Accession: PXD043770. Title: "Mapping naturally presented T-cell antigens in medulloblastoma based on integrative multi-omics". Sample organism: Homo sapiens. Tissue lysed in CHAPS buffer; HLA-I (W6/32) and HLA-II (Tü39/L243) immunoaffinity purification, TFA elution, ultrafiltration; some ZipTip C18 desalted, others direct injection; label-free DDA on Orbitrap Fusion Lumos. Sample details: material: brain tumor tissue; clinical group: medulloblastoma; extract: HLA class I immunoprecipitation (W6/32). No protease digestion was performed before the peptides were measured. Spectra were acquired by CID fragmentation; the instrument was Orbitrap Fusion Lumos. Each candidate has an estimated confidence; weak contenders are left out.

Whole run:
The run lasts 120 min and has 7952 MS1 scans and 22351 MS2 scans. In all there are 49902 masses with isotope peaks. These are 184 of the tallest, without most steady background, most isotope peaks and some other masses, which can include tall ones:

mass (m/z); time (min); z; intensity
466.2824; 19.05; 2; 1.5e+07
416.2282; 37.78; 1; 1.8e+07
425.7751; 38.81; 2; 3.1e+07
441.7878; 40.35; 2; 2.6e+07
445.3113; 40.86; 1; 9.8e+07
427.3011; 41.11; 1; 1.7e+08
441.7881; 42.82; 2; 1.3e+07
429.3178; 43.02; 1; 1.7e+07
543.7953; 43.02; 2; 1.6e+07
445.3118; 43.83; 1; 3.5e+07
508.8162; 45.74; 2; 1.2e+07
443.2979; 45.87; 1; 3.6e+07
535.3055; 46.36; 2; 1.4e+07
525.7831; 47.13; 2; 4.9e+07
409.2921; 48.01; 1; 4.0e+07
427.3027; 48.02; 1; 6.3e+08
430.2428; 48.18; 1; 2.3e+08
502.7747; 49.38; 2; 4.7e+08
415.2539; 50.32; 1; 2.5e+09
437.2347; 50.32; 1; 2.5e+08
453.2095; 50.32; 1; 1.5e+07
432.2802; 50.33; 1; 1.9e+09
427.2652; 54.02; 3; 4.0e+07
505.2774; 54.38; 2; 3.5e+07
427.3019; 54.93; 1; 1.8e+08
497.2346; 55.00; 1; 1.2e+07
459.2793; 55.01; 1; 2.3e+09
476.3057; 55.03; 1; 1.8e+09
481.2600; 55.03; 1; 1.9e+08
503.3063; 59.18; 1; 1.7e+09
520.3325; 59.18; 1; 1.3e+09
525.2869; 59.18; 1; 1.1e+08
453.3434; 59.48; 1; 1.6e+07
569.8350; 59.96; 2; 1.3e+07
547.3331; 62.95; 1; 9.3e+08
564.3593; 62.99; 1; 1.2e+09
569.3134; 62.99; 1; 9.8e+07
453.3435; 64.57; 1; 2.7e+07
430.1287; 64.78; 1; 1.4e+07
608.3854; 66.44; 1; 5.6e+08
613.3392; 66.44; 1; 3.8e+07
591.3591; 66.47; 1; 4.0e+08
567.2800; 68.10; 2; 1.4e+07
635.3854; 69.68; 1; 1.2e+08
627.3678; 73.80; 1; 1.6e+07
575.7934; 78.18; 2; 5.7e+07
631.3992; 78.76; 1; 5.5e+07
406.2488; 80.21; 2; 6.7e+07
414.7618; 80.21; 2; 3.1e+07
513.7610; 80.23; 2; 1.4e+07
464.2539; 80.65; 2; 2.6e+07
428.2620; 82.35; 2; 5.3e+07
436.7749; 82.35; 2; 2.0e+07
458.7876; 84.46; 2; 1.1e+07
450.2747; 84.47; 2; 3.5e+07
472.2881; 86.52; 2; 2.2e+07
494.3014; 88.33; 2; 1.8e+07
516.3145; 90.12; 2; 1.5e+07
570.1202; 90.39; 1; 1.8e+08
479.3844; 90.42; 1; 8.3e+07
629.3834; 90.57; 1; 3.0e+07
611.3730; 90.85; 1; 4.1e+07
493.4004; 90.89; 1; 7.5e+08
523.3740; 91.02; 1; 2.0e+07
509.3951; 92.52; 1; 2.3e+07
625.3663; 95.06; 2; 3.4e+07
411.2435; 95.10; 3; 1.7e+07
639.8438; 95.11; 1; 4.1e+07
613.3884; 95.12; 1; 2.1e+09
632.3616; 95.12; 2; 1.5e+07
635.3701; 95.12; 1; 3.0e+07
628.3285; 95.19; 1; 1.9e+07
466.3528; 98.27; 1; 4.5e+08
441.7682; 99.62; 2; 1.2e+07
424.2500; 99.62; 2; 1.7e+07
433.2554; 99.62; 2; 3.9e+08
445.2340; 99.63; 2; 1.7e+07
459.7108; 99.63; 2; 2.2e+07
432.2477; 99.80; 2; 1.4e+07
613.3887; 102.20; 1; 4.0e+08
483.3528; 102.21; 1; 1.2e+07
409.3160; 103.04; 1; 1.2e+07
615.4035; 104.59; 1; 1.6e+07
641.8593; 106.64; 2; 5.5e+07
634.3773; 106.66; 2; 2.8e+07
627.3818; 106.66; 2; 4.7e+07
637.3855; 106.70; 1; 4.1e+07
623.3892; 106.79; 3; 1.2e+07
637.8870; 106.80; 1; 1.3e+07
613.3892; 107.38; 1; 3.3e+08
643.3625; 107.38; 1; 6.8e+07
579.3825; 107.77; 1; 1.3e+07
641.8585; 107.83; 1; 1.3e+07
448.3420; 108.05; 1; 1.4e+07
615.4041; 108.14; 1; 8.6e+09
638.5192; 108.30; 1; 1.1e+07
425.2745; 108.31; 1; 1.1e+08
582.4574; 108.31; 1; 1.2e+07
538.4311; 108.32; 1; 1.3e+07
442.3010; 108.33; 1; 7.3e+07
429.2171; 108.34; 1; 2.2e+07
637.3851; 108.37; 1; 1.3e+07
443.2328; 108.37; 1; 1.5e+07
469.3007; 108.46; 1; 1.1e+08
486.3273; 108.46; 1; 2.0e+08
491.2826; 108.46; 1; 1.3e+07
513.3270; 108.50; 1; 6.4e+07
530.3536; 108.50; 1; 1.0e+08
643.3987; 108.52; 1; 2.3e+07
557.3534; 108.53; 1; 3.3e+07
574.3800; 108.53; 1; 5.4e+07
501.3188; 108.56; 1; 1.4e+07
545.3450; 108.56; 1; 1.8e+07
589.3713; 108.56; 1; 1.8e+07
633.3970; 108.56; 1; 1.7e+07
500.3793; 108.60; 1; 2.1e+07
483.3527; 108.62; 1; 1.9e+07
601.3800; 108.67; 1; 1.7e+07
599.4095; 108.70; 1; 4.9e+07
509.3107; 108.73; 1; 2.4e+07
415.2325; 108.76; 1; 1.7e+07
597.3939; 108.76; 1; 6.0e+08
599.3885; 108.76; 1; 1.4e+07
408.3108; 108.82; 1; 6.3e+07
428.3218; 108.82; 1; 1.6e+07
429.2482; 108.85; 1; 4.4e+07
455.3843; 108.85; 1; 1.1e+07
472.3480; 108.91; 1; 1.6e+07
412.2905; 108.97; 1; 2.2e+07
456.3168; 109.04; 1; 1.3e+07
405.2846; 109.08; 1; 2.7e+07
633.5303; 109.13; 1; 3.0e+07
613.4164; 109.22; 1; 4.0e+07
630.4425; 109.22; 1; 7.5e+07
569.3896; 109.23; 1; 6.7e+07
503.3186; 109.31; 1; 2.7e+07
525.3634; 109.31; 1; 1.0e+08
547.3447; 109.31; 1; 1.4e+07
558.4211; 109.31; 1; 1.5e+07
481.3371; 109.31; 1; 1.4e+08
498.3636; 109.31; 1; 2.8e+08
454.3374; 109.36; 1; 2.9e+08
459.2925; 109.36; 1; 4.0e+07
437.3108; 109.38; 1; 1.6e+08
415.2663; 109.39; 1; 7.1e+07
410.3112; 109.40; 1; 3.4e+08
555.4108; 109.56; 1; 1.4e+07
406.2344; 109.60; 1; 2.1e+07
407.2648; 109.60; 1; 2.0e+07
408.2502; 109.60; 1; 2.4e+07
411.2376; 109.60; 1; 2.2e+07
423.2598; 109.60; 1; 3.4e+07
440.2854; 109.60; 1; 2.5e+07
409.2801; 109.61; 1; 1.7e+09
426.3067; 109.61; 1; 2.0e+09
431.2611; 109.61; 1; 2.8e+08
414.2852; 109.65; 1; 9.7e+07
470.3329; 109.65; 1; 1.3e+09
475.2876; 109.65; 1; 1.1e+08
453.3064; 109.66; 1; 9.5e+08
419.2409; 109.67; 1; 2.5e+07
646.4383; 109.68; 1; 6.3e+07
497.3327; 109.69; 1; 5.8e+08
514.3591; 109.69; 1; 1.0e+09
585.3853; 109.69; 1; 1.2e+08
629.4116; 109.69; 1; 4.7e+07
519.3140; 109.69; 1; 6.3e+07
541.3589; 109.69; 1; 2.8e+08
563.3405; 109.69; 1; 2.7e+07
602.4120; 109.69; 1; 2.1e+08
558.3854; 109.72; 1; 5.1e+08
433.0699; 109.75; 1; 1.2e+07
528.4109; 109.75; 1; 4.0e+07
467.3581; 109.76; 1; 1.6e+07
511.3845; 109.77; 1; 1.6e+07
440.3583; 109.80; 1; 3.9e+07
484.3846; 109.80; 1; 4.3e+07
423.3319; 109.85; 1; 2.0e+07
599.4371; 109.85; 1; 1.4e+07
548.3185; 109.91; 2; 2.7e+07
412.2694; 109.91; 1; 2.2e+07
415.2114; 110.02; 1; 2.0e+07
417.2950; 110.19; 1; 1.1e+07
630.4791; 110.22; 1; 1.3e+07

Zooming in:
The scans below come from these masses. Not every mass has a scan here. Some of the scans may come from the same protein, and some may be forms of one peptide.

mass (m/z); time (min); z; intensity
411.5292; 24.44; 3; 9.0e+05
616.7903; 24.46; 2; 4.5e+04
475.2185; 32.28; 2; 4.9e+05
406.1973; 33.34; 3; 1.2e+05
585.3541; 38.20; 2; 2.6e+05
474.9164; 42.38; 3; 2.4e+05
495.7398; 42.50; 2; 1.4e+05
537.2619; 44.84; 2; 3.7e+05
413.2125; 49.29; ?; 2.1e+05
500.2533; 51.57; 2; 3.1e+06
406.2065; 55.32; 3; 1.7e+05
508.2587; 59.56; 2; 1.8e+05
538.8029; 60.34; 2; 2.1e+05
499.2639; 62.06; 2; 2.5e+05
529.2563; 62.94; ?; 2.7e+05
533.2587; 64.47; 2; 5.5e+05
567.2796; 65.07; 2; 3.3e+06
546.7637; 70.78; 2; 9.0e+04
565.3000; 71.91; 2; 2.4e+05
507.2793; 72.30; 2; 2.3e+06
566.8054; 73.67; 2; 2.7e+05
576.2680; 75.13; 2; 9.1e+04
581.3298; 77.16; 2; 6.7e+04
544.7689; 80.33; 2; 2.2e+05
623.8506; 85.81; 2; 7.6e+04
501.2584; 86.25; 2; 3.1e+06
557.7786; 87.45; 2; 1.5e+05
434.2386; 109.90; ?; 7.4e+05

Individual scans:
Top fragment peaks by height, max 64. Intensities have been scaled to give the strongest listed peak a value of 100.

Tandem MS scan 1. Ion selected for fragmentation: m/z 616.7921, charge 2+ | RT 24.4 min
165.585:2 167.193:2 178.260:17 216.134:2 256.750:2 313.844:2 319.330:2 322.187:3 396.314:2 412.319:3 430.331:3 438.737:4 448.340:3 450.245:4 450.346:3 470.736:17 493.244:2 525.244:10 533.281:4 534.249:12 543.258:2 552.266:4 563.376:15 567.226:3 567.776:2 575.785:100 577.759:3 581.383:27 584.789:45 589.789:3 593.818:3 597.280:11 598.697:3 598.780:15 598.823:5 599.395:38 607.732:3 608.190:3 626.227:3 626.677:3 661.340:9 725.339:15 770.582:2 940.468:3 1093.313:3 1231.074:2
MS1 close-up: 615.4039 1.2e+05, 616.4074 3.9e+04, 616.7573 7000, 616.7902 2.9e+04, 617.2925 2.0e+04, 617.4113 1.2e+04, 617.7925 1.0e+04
Matched peaks:
- 322.187: y2 +RF
- 450.245: y3 +Q
- 597.280: y4 +M(+15.99)
- 725.339: y5 +Q
- 940.468: y7 +SK
- 470.736: y7 2+
- 552.266: y8 2+ +Y
- 534.249: b8 2+
- 533.281: y4-CH4SO
- 661.340: y5-CH4SO
- 438.737: y7-CH4SO 2+
- 543.258: y8-H2O 2+
- 525.244: b8-H2O 2+
- 584.789: precursor-CH4SO 2+
Putative IDs:
  EYSKQM(+15.99)QRF [confident, 99%]

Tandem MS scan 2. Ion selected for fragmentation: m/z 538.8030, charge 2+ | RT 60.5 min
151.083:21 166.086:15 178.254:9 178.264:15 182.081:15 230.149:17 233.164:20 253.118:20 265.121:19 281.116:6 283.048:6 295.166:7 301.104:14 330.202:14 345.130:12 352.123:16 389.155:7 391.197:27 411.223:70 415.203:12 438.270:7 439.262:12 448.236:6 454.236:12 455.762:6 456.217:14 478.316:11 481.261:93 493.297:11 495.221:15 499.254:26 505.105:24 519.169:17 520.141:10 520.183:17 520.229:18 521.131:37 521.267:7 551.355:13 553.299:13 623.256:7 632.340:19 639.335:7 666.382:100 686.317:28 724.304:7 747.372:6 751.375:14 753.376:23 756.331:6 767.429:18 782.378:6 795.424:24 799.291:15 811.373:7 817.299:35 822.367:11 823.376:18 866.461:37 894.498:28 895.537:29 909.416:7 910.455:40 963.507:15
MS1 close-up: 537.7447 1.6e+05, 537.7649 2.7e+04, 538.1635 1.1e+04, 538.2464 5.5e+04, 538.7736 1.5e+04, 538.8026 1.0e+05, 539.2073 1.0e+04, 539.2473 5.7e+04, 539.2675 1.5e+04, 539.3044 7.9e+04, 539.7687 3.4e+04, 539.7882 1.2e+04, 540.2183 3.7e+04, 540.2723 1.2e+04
Matched peaks:
- 182.081: y1 +Y
- 411.223: y3 +TK
- 639.335: y5 +LD
- 753.376: y6 +N
- 866.461: y7 +L
- 963.507: y8 +P
- 438.270: b4
- 551.355: b5 +L
- 666.382: b6 +D
- 767.429: b7 +T
- 439.262: b8-H2O 2+
- 553.299: internal PLNLD
Putative IDs:
  LPLNLDTKY [confident, 99%]

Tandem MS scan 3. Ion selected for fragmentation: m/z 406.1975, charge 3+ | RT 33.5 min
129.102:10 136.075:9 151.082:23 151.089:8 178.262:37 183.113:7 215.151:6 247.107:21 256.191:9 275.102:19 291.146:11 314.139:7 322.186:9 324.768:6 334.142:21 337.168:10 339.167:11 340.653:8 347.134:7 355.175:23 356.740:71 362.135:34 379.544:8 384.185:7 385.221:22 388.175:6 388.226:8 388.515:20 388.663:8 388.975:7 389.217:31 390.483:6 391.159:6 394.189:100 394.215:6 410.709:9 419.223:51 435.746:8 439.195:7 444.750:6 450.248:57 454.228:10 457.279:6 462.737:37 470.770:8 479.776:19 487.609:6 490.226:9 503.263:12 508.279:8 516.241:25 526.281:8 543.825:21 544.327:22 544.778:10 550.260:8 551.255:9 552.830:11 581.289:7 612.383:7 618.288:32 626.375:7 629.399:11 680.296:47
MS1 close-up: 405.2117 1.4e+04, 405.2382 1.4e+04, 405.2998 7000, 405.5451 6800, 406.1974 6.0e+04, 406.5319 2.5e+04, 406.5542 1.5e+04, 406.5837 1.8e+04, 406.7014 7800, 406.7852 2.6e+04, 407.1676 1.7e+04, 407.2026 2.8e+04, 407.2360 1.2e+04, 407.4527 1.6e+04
Compared with scan 1, the neutral mass is about 16.00 Da lighter. Recurring here: that scan's y2 and y3. Moved by the same mass, divided by the ion's charge: scan 1's y4 to 581.289, y7 2+ to 462.737.
Matched peaks:
- 322.186: y2 +RF
- 450.248: y3 +Q
- 581.289: y4 +M
- 291.146: y4 2+
- 355.175: y5 2+ +Q
- 419.223: y6 2+ +K
- 462.737: y7 2+ +S
- 410.709: y6-NH3 2+
- 454.228: y7-NH3 2+
- 275.102: b2-H2O
- 362.135: b3-H2O
- 490.226: b4-H2O
- 618.288: b5-H2O
- 439.195: b7-H2O 2+
- 136.075: imm Y
Putative IDs:
  EYSKQMQRF [confident, 99%]

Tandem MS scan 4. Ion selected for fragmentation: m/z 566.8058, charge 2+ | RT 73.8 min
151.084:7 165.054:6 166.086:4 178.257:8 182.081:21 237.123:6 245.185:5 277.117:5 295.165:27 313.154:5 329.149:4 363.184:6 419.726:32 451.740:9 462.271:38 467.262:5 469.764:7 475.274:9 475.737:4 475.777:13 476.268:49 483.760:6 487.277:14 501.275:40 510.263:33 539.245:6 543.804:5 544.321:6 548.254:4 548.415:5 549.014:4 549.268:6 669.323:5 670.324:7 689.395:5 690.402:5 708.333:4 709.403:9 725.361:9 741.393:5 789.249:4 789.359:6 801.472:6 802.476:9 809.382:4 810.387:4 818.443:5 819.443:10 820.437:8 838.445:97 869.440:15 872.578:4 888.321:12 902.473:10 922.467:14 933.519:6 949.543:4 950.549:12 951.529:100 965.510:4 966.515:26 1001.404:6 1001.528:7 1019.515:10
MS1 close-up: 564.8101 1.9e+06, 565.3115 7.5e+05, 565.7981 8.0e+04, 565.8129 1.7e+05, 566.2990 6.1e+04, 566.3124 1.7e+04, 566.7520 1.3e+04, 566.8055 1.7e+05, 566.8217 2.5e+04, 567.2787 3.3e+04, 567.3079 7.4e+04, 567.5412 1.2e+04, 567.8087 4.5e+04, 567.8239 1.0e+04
Matched peaks:
- 182.081: y1 +Y
- 295.165: y2 +L
- 708.333: y5 +HFE
- 809.382: y6 +T
- 922.467: y7 +L
- 1019.515: y8 +P
- 510.263: y8 2+
- 709.403: b6
- 838.445: b7 +E
- 419.726: b7 2+
- 951.529: b8 +L
- 476.268: b8 2+
- 544.321: b5-H2O
- 820.437: b7-H2O
- 933.519: b8-H2O
- 467.262: b8-H2O 2+
- 277.117: internal FE
- 725.361: internal PLTHFE
- 810.387: y6 13C
Putative IDs:
  LPLTHFELY [confident, 99%]
Probably mixed in: KYGIVQEFF, 2+, precursor 565.80. Ions: y1 166.086, y2 313.154, b4 462.271, y5 669.323, b6 689.395, b7 818.443, b8 965.510

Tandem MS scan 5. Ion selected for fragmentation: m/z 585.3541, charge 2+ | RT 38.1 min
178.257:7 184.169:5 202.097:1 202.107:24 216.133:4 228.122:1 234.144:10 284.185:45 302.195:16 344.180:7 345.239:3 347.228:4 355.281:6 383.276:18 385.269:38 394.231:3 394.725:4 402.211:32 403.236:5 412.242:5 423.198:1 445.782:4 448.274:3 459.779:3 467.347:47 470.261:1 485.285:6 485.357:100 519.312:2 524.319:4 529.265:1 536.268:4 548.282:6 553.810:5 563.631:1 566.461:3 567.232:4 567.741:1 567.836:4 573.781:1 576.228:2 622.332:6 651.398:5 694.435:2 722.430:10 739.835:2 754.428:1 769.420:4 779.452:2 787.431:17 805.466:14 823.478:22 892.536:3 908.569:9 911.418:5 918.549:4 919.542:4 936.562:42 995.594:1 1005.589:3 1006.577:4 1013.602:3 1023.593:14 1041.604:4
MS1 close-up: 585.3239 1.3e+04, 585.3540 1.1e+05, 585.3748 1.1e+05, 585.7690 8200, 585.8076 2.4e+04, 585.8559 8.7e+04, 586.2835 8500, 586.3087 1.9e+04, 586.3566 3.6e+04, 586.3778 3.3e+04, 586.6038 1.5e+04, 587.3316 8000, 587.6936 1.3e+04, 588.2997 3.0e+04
Matched peaks:
- 234.144: y2 +SK
- 347.228: y3 +I
- 448.274: y4 +T
- 519.312: y5 +A
- 787.431: y8 +PGN
- 1013.602: y10 +LL
- 383.276: b3 +RLL
- 651.398: b6 +PGN
- 722.430: b7 +A
- 823.478: b8 +T
- 412.242: b8 2+
- 936.562: b9 +I
- 1023.593: b10 +S
- 216.133: y2-H2O
- 769.420: y8-H2O
- 995.594: y10-H2O
- 805.466: b8-H2O
- 403.236: b8-H2O 2+
- 918.549: b9-H2O
- 919.542: b9-NH3
- 459.779: b9-H2O 2+
- 1005.589: b10-H2O
- 355.281: a3
- 694.435: a7
- 908.569: a9
Putative IDs:
  RLLPGNATISK [confident, 99%]

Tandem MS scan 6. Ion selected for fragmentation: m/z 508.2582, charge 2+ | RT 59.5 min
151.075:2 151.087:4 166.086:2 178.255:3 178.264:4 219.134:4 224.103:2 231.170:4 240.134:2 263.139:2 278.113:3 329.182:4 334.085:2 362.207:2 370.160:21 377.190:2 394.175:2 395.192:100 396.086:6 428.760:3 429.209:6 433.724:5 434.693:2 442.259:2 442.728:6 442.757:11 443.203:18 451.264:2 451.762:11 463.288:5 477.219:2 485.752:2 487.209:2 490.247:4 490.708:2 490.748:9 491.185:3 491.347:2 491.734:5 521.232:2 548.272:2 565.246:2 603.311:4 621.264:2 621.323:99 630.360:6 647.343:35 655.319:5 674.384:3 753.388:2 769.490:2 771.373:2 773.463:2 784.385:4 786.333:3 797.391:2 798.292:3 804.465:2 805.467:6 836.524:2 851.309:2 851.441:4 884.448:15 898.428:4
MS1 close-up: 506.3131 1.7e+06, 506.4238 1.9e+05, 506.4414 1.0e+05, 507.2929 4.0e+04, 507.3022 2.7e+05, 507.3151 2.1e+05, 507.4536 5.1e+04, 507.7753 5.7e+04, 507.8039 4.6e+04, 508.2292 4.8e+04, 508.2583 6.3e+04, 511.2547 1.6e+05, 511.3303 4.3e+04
Matched peaks:
- 395.192: y3 +YNV
- 263.139: b2 +VY
- 621.323: b6
- 784.385: b7 +Y
- 898.428: b8 +N
- 548.272: y5-NH3
- 603.311: b6-H2O
- 278.113: internal YN
Putative IDs:
  VYTSGIYNV [confident, 99%]

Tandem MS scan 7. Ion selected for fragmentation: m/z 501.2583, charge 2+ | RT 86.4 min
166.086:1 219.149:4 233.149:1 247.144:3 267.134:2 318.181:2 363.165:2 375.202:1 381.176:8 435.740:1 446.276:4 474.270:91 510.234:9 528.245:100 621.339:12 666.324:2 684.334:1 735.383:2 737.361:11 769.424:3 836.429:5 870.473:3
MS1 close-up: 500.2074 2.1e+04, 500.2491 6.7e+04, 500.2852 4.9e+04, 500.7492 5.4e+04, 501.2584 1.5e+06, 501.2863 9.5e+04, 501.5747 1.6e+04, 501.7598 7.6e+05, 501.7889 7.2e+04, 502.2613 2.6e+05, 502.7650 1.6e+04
Matched peaks:
- 166.086: y1 +F
- 267.134: y2 +T
- 381.176: y3 +N
- 528.245: y4 +F
- 684.334: y6 +GV
- 247.144: b2 +VF
- 318.181: b3 +A
- 375.202: b4 +G
- 474.270: b5 +V
- 621.339: b6 +F
- 735.383: b7 +N
- 836.429: b8 +T
- 363.165: y3-H2O
- 510.234: y4-H2O
- 666.324: y6-H2O
- 737.361: y7-H2O
- 219.149: a2
- 446.276: a5
Putative IDs:
  VFAGVFNTF [confident, 99%]

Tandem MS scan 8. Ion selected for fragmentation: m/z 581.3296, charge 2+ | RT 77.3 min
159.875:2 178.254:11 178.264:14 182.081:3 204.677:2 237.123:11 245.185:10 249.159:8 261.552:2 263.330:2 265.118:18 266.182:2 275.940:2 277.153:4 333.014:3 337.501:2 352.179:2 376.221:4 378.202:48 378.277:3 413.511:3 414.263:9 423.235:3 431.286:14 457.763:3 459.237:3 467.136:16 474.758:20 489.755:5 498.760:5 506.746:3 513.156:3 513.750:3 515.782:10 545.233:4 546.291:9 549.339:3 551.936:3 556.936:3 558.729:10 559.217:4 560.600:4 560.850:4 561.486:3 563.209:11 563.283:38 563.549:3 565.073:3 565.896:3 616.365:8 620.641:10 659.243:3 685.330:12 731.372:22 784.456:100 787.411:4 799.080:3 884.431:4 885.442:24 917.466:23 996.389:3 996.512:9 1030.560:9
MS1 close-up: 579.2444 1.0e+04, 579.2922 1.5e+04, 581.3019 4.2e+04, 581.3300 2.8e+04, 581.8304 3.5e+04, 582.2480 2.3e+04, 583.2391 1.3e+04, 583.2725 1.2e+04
Matched peaks:
- 245.185: y2 +LL
- 431.286: y4 +SV
- 616.365: y6 +GQ
- 784.456: y8 +PA
- 265.118: b2 +TY
- 378.202: b3 +L
- 546.291: b5 +PA
- 731.372: b7 +GQ
- 917.466: b9 +SV
- 1030.560: b10 +L
- 237.123: a2
Putative IDs:
  TYLPAGQSVLL [confident, 99%]
Probably mixed in: IYSIDFTRF, 2+, precursor 581.30. Ions: b2 277.153, y3 423.235, y5 685.330, y7 885.442, b8 996.512

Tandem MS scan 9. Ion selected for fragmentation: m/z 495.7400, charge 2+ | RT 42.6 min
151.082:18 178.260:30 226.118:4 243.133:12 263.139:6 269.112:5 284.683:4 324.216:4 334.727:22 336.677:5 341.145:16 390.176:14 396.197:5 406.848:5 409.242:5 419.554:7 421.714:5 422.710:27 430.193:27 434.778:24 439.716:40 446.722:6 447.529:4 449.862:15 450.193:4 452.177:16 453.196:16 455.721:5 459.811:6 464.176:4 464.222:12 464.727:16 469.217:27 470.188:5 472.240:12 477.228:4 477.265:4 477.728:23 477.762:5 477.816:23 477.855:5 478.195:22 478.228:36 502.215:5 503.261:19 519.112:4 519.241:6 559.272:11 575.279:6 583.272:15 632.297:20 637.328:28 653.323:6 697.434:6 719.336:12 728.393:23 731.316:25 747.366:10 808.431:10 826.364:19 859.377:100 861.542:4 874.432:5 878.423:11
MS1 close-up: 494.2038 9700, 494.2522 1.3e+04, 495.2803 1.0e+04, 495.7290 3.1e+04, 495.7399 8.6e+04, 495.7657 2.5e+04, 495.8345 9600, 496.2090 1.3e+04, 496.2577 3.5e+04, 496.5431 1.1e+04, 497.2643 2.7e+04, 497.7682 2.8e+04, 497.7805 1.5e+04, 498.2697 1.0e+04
Matched peaks:
- 519.241: y5
- 472.240: b5
- 559.272: b6 +S
- 731.316: b8 +GD
- 859.377: b9 +Q
- 243.133: y2-NH3
- 502.215: y5-NH3
Putative IDs:
  LPSSSSGDQL [probable, 90%]

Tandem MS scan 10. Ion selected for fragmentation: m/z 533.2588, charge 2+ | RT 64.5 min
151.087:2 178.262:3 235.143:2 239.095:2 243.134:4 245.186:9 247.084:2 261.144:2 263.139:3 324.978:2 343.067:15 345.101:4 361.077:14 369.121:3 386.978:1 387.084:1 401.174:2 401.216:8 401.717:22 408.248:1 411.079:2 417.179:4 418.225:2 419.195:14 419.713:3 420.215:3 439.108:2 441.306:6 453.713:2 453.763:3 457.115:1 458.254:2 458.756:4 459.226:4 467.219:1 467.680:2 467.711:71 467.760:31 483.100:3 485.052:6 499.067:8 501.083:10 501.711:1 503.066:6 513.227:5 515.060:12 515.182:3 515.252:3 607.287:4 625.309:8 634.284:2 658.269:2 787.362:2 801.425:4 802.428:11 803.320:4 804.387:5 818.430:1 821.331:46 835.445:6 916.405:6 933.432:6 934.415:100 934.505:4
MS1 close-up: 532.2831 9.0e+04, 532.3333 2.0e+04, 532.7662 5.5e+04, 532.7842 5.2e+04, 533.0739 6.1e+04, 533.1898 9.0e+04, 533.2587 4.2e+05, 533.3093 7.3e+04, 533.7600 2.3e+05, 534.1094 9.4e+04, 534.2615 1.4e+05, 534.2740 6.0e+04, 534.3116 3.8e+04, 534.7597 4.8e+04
Matched peaks:
- 245.186: y2 +IL
- 408.248: y3 +Y
- 658.269: b6
- 821.331: b7 +Y
- 934.415: b8 +I
- 803.320: b7-H2O
- 916.405: b8-H2O
Putative IDs:
  NPETDTYIL [probable, 90%]

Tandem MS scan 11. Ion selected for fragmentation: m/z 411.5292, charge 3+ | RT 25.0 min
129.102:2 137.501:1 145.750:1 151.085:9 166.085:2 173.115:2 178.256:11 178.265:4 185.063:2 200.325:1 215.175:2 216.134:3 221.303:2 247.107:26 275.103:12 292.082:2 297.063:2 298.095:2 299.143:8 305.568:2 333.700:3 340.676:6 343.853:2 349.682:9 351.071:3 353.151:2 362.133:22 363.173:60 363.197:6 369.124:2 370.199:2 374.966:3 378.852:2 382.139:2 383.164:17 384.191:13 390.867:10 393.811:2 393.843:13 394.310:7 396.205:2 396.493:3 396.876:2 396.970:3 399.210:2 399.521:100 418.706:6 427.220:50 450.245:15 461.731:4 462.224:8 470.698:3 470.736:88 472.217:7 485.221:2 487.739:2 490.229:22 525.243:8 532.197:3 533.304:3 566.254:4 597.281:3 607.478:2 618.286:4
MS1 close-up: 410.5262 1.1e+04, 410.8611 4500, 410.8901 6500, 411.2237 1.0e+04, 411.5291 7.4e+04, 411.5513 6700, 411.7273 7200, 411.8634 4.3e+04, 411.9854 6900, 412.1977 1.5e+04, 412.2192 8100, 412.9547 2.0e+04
The same neutral mass as scan 1, at another charge. Shared peaks include that scan's y3, y4 and y7 2+.
Matched peaks:
- 166.085: y1 +F
- 450.245: y3 +QR
- 597.281: y4 +M(+15.99)
- 299.143: y4 2+
- 363.173: y5 2+ +Q
- 427.220: y6 2+ +K
- 470.736: y7 2+ +S
- 418.706: y6-NH3 2+
- 461.731: y7-H2O 2+
- 462.224: y7-NH3 2+
- 275.103: b2-H2O
- 362.133: b3-H2O
- 490.229: b4-H2O
- 618.286: b5-H2O
- 383.164: b6-H2O 2+
- 525.243: b8-H2O 2+
- 216.134: internal SK
Putative IDs:
  EYSKQM(+15.99)QRF [confident, 99%]

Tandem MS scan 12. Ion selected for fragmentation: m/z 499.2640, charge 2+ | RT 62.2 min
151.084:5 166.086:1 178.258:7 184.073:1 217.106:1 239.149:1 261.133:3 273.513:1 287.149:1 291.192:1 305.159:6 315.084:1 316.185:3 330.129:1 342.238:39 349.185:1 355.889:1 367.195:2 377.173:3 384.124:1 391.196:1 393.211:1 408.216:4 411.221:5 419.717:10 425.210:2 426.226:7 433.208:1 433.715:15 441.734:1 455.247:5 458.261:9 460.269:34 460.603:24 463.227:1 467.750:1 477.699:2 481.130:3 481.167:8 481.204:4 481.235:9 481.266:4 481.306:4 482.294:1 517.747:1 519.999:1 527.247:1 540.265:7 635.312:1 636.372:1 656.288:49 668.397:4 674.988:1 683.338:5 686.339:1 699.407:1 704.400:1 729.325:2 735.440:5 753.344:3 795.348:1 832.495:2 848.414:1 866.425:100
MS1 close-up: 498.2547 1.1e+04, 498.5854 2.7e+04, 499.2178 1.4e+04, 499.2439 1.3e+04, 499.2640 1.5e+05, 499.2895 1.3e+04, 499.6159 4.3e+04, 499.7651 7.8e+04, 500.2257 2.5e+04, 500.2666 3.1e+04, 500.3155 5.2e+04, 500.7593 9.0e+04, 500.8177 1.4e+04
Matched peaks: no ion series assigned
Putative IDs: not identified
Part of the spectrum fits: LPSNDEPIL, 2+, precursor 499.26. Ions: y3 342.238, b5 527.247, b6 656.288, b7 753.344, b8 866.425

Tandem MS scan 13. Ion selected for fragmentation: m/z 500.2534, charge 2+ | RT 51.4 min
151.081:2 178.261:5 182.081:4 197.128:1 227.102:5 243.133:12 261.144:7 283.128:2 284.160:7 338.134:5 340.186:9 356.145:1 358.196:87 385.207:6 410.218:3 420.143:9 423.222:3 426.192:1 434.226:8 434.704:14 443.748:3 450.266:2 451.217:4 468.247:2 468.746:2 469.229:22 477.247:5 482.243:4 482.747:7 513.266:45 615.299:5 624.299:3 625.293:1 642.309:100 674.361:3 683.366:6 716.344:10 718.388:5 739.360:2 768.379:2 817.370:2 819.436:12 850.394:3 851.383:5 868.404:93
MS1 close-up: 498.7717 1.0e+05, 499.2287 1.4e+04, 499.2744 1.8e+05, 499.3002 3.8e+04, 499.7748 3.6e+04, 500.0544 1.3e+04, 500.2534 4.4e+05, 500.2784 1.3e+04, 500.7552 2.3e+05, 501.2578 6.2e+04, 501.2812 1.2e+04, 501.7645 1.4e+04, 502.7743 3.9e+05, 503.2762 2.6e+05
Matched peaks:
- 261.144: y2 +EL
- 358.196: y3 +P
- 615.299: y5 +QE
- 716.344: y6 +T
- 284.160: b3 +SPV
- 385.207: b4 +T
- 513.266: b5 +Q
- 642.309: b6 +E
- 739.360: b7 +P
- 868.404: b8 +E
- 243.133: y2-H2O
- 340.186: y3-H2O
- 469.229: y4-H2O
- 624.299: b6-H2O
- 850.394: b8-H2O
- 851.383: b8-NH3
- 197.128: internal PV
- 227.102: internal EP
- 338.134: internal EPE-H2O
- 356.145: internal EPE
Putative IDs:
  SPVTQEPEL [confident, 99%]

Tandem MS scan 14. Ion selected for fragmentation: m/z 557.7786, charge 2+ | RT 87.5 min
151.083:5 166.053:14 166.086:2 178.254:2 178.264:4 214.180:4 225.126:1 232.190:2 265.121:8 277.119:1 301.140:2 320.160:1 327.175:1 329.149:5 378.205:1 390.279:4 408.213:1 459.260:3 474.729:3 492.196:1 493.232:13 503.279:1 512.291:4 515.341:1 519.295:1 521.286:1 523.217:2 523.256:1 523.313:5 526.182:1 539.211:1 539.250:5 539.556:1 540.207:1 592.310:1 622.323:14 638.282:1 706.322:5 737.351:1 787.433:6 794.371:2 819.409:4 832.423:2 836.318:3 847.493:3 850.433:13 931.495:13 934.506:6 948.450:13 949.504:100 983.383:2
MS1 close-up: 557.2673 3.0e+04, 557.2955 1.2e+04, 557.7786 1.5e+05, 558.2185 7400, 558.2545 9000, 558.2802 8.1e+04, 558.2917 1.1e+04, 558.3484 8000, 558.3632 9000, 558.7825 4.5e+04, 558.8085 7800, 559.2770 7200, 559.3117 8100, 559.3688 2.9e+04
Matched peaks:
- 166.053: y1 +M(+15.99)
- 265.121: y2 +V
- 378.205: y3 +L
- 493.232: y4 +D
- 459.260: b4
- 622.323: b5 +Y
- 737.351: b6 +D
- 850.433: b7 +L
- 949.504: b8 +V
- 638.282: y5-H2O
- 832.423: b7-H2O
- 931.495: b8-H2O
- 539.250: internal FLYD
Putative IDs:
  TPFLYDLVM(+15.99) [confident, 99%]
Probably mixed in: QPM(+15.99)SFVLEF, 2+, precursor 557.27. Ions: y1 166.086, y3 408.213, b6 706.322, b7 819.409, b8 948.450

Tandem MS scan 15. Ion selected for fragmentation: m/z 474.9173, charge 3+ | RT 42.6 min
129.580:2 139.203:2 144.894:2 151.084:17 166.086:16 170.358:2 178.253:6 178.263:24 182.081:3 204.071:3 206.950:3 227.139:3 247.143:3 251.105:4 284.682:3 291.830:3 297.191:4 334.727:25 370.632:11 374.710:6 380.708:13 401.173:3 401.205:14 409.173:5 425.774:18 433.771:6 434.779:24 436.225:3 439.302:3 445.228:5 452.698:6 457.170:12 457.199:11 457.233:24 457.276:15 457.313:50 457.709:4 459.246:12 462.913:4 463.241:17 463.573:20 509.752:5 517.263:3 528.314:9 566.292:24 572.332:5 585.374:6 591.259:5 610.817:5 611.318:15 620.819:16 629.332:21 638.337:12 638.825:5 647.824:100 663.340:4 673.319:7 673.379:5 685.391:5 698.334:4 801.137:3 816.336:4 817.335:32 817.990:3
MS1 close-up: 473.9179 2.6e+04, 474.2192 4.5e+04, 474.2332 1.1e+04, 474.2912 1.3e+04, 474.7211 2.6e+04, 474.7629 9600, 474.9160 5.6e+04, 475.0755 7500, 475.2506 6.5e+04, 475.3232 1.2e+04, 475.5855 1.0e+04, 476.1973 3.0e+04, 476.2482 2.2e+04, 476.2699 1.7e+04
Matched peaks:
- 166.086: y1 +F
- 459.246: y3 +RH
- 572.332: y4 +I
- 673.379: y5 +T
- 380.708: y6 2+ +S
- 445.228: y7 2+ +E
- 509.752: y8 2+ +E
- 566.292: y9 2+ +L
- 647.824: y10 2+ +Y
- 663.340: b5
- 629.332: b10 2+
- 436.225: y7-H2O 2+
- 638.825: y10-H2O 2+
- 517.263: b4-NH3
- 620.819: b10-NH3 2+
Putative IDs:
  KYLEESTIRHF [confident, 99%]

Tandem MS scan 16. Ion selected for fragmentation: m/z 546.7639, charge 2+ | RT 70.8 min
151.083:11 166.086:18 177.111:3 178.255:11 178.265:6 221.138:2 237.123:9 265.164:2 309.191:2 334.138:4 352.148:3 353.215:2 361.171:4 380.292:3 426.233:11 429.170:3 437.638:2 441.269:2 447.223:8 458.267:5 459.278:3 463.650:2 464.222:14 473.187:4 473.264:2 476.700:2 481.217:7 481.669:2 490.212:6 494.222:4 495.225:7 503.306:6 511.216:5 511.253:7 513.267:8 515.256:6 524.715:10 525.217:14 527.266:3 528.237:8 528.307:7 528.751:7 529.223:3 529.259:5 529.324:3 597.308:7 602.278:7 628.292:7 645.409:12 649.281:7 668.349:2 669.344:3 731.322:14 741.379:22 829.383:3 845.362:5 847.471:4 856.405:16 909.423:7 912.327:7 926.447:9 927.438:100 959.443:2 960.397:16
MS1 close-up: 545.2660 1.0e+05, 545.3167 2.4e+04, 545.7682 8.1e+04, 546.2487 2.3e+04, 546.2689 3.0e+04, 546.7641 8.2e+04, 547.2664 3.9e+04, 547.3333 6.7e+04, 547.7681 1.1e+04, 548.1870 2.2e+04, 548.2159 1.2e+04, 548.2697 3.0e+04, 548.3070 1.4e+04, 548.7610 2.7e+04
Matched peaks:
- 166.086: y1 +F
- 237.123: y2 +A
- 352.148: y3 +D
- 426.233: b4
- 513.267: b5 +S
- 628.292: b6 +D
- 741.379: b7 +L
- 856.405: b8 +D
- 927.438: b9 +A
- 334.138: y3-H2O
- 447.223: y4-H2O
- 649.281: y6-H2O
- 909.423: b9-H2O
Putative IDs:
  SPIQSDLDAF [confident, 99%]

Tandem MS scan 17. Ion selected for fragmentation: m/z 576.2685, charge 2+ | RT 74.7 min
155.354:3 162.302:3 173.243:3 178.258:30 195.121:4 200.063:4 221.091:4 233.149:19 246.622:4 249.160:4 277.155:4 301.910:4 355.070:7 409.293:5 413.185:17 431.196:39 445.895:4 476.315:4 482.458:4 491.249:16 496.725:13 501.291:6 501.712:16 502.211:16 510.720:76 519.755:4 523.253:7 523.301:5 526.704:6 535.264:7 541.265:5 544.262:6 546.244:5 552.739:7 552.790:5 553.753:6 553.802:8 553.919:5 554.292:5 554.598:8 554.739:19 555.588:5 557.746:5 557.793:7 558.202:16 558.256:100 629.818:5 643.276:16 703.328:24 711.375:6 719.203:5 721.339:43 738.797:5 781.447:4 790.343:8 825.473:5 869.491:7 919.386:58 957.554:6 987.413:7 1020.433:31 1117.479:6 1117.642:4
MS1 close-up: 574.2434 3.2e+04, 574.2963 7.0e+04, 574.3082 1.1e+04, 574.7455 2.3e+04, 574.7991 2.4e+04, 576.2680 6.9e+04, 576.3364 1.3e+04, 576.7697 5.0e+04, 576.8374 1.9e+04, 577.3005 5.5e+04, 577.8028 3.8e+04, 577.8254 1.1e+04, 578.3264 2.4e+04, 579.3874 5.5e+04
Matched peaks:
- 233.149: y2 +TL
- 721.339: y6
- 431.196: b4
- 643.276: b6 +PD
- 790.343: b7 +F
- 919.386: b8 +E
- 1020.433: b9 +T
- 491.249: y4-H2O
- 703.328: y6-H2O
- 413.185: b4-H2O
Putative IDs:
  M(+15.99)PSVPDFETL [confident, 99%]

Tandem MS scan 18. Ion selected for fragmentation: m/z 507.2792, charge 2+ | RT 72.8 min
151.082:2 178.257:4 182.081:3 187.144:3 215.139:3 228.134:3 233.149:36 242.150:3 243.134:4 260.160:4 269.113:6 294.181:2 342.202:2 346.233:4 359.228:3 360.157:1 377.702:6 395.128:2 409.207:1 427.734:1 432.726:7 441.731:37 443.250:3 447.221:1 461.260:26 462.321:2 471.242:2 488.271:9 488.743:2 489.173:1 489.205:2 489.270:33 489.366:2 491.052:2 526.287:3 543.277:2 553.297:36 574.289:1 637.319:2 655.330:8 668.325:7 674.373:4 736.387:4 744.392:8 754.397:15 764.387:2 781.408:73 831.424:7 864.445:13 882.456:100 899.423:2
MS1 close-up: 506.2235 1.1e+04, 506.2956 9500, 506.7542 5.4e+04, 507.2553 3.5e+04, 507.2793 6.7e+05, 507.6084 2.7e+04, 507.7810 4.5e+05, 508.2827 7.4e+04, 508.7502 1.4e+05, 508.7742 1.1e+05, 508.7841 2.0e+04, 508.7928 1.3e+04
Matched peaks:
- 233.149: y2 +TL
- 346.233: y3 +I
- 461.260: y4 +D
- 674.373: y6 +NV
- 553.297: b5
- 668.325: b6 +D
- 781.408: b7 +I
- 882.456: b8 +T
- 215.139: y2-H2O
- 443.250: y4-H2O
- 764.387: b7-NH3
- 864.445: b8-H2O
Putative IDs:
  IPENVDITL [possible, 45%]
  LENPVDITL [possible, 45%]
Probably mixed in: EPISVEVQL, 2+, precursor 507.28. Ions: y2 260.160, y3 359.228, y4 488.271, b5 526.287, b6 655.330, b7 754.397

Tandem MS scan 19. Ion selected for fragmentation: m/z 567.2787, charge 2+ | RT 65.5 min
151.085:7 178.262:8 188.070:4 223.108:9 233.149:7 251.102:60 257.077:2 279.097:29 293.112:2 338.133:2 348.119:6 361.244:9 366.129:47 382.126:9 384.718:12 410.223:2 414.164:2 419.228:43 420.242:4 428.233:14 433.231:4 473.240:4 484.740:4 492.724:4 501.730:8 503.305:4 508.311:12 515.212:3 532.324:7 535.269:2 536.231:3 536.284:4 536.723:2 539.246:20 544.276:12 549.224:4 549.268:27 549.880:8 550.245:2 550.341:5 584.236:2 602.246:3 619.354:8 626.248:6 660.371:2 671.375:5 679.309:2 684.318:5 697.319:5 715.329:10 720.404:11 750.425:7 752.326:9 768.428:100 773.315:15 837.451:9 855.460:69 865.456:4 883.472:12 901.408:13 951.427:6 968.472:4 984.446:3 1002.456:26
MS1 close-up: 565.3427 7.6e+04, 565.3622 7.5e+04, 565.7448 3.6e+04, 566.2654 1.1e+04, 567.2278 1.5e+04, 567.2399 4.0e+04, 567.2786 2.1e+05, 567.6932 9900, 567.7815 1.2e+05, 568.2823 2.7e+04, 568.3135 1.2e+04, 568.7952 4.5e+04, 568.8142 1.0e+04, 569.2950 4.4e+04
Matched peaks:
- 233.149: y2 +TI
- 361.244: y3 +K
- 508.311: y4 +F
- 671.375: y5 +Y
- 768.428: y6 +P
- 384.718: y6 2+
- 855.460: y7 +S
- 428.233: y7 2+
- 279.097: b2 +DY
- 366.129: b3 +S
- 626.248: b5 +PY
- 773.315: b6 +F
- 901.408: b7 +K
- 1002.456: b8 +T
- 501.730: b8 2+
- 750.425: y6-H2O
- 837.451: y7-H2O
- 419.228: y7-H2O 2+
- 348.119: b3-H2O
- 984.446: b8-H2O
- 492.724: b8-H2O 2+
- 251.102: a2
- 338.133: a3
- 536.284: internal PYFK
Putative IDs:
  DYSPYFKTI [confident, 99%]

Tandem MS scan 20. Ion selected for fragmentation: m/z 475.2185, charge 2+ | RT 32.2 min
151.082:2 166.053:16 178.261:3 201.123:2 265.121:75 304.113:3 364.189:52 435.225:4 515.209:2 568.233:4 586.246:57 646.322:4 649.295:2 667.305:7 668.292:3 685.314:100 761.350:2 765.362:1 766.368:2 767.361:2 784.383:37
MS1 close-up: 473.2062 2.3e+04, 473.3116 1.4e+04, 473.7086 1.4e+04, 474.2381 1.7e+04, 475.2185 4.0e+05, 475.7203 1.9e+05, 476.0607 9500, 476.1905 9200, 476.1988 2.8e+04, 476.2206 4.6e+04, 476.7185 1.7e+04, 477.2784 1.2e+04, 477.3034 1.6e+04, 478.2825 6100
Matched peaks:
- 166.053: y1 +M(+15.99)
- 265.121: y2 +V
- 364.189: y3 +V
- 435.225: y4 +A
- 646.322: y6 +PN
- 761.350: y7 +D
- 304.113: b3 +TSD
- 515.209: b5 +PN
- 586.246: b6 +A
- 685.314: b7 +V
- 784.383: b8 +V
- 201.123: y2-CH4SO
- 568.233: b6-H2O
- 667.305: b7-H2O
- 668.292: b7-NH3
- 766.368: b8-H2O
- 767.361: b8-NH3
Putative IDs:
  TSDPNAVVM(+15.99) [confident, 99%]

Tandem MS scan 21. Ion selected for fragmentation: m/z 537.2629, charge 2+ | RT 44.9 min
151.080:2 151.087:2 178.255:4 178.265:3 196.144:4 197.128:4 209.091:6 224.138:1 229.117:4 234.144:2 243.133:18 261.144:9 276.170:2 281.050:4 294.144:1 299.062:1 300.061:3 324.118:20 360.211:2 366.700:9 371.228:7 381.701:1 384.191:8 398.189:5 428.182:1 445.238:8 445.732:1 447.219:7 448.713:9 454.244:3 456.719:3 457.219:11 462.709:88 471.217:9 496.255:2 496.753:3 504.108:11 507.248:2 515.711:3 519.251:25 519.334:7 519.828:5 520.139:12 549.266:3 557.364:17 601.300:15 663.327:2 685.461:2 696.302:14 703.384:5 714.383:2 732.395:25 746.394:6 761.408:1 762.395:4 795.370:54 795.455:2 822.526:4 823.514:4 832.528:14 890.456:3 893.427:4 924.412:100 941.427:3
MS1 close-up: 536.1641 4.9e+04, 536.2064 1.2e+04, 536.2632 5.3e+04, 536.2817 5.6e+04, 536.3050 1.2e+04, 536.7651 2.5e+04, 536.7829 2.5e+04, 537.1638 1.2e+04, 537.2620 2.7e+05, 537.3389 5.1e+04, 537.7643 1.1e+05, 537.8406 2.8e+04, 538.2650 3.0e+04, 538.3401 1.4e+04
Matched peaks:
- 261.144: y2 +EL
- 360.211: y3 +V
- 507.248: y4 +M(+15.99)
- 732.395: y6 +PK
- 366.700: y6 2+
- 243.133: y2-H2O
- 714.383: y6-H2O
- 209.091: b2-H2O
- 324.118: b3-H2O
- 549.266: b5-H2O
- 696.302: b6-H2O
- 795.370: b7-H2O
- 398.189: b7-H2O 2+
- 924.412: b8-H2O
- 462.709: b8-H2O 2+
- 229.117: internal VE
- 601.300: internal PKM(+15.99)VE
Putative IDs:
  EPDPKM(+15.99)VEL [confident, 99%]

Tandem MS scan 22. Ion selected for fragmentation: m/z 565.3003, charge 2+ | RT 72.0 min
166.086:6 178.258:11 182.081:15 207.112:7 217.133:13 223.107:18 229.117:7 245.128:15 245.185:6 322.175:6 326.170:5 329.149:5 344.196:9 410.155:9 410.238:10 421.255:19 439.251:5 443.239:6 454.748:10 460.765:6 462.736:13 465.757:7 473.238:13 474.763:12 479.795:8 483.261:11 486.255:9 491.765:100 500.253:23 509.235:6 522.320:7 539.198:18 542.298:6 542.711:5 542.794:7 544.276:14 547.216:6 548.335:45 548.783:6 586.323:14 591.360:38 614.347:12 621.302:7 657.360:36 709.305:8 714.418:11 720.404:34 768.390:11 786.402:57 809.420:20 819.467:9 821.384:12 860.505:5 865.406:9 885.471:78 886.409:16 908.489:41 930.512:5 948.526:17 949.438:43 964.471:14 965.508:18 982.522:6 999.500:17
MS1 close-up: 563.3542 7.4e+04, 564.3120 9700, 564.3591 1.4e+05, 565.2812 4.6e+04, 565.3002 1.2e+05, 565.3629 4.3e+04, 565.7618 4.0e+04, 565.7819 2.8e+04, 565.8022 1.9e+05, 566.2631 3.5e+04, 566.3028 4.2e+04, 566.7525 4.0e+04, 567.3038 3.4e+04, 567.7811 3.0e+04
Matched peaks:
- 182.081: y1 +Y
- 329.149: y2 +F
- 544.276: y4 +KS
- 657.360: y5 +I
- 786.402: y6 +E
- 885.471: y7 +V
- 443.239: y7 2+
- 982.522: y8 +P
- 491.765: y8 2+
- 245.128: b2 +FP
- 344.196: b3 +V
- 473.238: b4 +E
- 586.323: b5 +I
- 714.418: b6 +K
- 948.526: b8 +SF
- 474.763: b8 2+
- 768.390: y6-H2O
- 930.512: b8-H2O
- 465.757: b8-H2O 2+
- 217.133: a2
- 229.117: internal VE
- 326.170: internal PVE
Putative IDs:
  FPVEIKSFY [confident, 99%]

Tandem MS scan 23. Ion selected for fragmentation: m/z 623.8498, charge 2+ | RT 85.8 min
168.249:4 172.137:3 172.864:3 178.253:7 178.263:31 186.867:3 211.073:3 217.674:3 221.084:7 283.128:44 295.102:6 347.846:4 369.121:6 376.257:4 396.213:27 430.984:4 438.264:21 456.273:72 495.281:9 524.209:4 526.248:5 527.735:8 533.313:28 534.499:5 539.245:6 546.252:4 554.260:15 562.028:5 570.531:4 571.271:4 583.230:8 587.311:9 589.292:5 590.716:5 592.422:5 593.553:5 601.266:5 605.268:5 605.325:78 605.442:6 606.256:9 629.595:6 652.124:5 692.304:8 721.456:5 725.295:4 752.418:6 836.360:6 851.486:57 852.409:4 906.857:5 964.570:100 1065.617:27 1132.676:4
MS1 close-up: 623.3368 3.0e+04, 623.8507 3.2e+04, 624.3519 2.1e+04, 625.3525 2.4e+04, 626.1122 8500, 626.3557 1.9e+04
Matched peaks:
- 283.128: y2 +TY
- 396.213: y3 +I
- 495.281: y4 +V
- 721.456: y6 +IL
- 526.248: b5
- 752.418: b7 +IL
- 851.486: b8 +V
- 964.570: b9 +I
- 1065.617: b10 +T
Putative IDs:
  IPEGEILVITY [confident, 99%]

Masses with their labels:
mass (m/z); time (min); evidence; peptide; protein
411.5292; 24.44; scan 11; EYSKQM(+15.99)QRF; HDAC1 (or a close relative)
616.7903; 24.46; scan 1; EYSKQM(+15.99)QRF; HDAC1 (or a close relative)
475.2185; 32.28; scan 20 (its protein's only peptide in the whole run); TSDPNAVVM(+15.99); HDHD2 (rests on one peptide)
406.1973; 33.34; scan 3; EYSKQMQRF; HDAC1 (or a close relative)
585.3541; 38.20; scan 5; RLLPGNATISK; PARP14
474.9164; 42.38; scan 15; KYLEESTIRHF; AMOTL1
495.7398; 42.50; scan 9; LPSSSSGDQL; SGCB
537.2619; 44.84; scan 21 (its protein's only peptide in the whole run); EPDPKM(+15.99)VEL; UNC45A (rests on one peptide)
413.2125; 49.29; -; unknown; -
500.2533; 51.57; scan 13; SPVTQEPEL; POGZ
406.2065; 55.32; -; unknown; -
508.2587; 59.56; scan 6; VYTSGIYNV; TNS3
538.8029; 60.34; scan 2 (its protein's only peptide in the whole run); LPLNLDTKY; PROS1 (rests on one peptide)
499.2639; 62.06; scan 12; unknown; -
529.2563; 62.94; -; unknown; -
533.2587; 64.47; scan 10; NPETDTYIL; F13A1
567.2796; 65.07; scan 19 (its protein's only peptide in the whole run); DYSPYFKTI; KRT14 (or a close relative), a contaminant (rests on one peptide)
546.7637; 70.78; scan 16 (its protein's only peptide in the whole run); SPIQSDLDAF; BHLHE41 (rests on one peptide)
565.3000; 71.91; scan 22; FPVEIKSFY; NARS1
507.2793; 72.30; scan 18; IPENVDITL (only a guess); RPL9, if the peptide is right
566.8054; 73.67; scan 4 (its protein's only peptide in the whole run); LPLTHFELY; PSMC4 (rests on one peptide)
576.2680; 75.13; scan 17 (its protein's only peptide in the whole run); M(+15.99)PSVPDFETL; COPS3 (rests on one peptide)
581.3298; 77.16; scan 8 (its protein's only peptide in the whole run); TYLPAGQSVLL; PHB1 (rests on one peptide)
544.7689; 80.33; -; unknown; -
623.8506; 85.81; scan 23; IPEGEILVITY; STRAP
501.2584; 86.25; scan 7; VFAGVFNTF; F13A1
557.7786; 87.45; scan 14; TPFLYDLVM(+15.99); RBBP7 (or a close relative)
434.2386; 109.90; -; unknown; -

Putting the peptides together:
- Scans 7 and 10: 2 peptides of Coagulation factor XIII A chain (F13A1, P00488). These scans cover residues 176-184 and 317-325 of its 732 residues.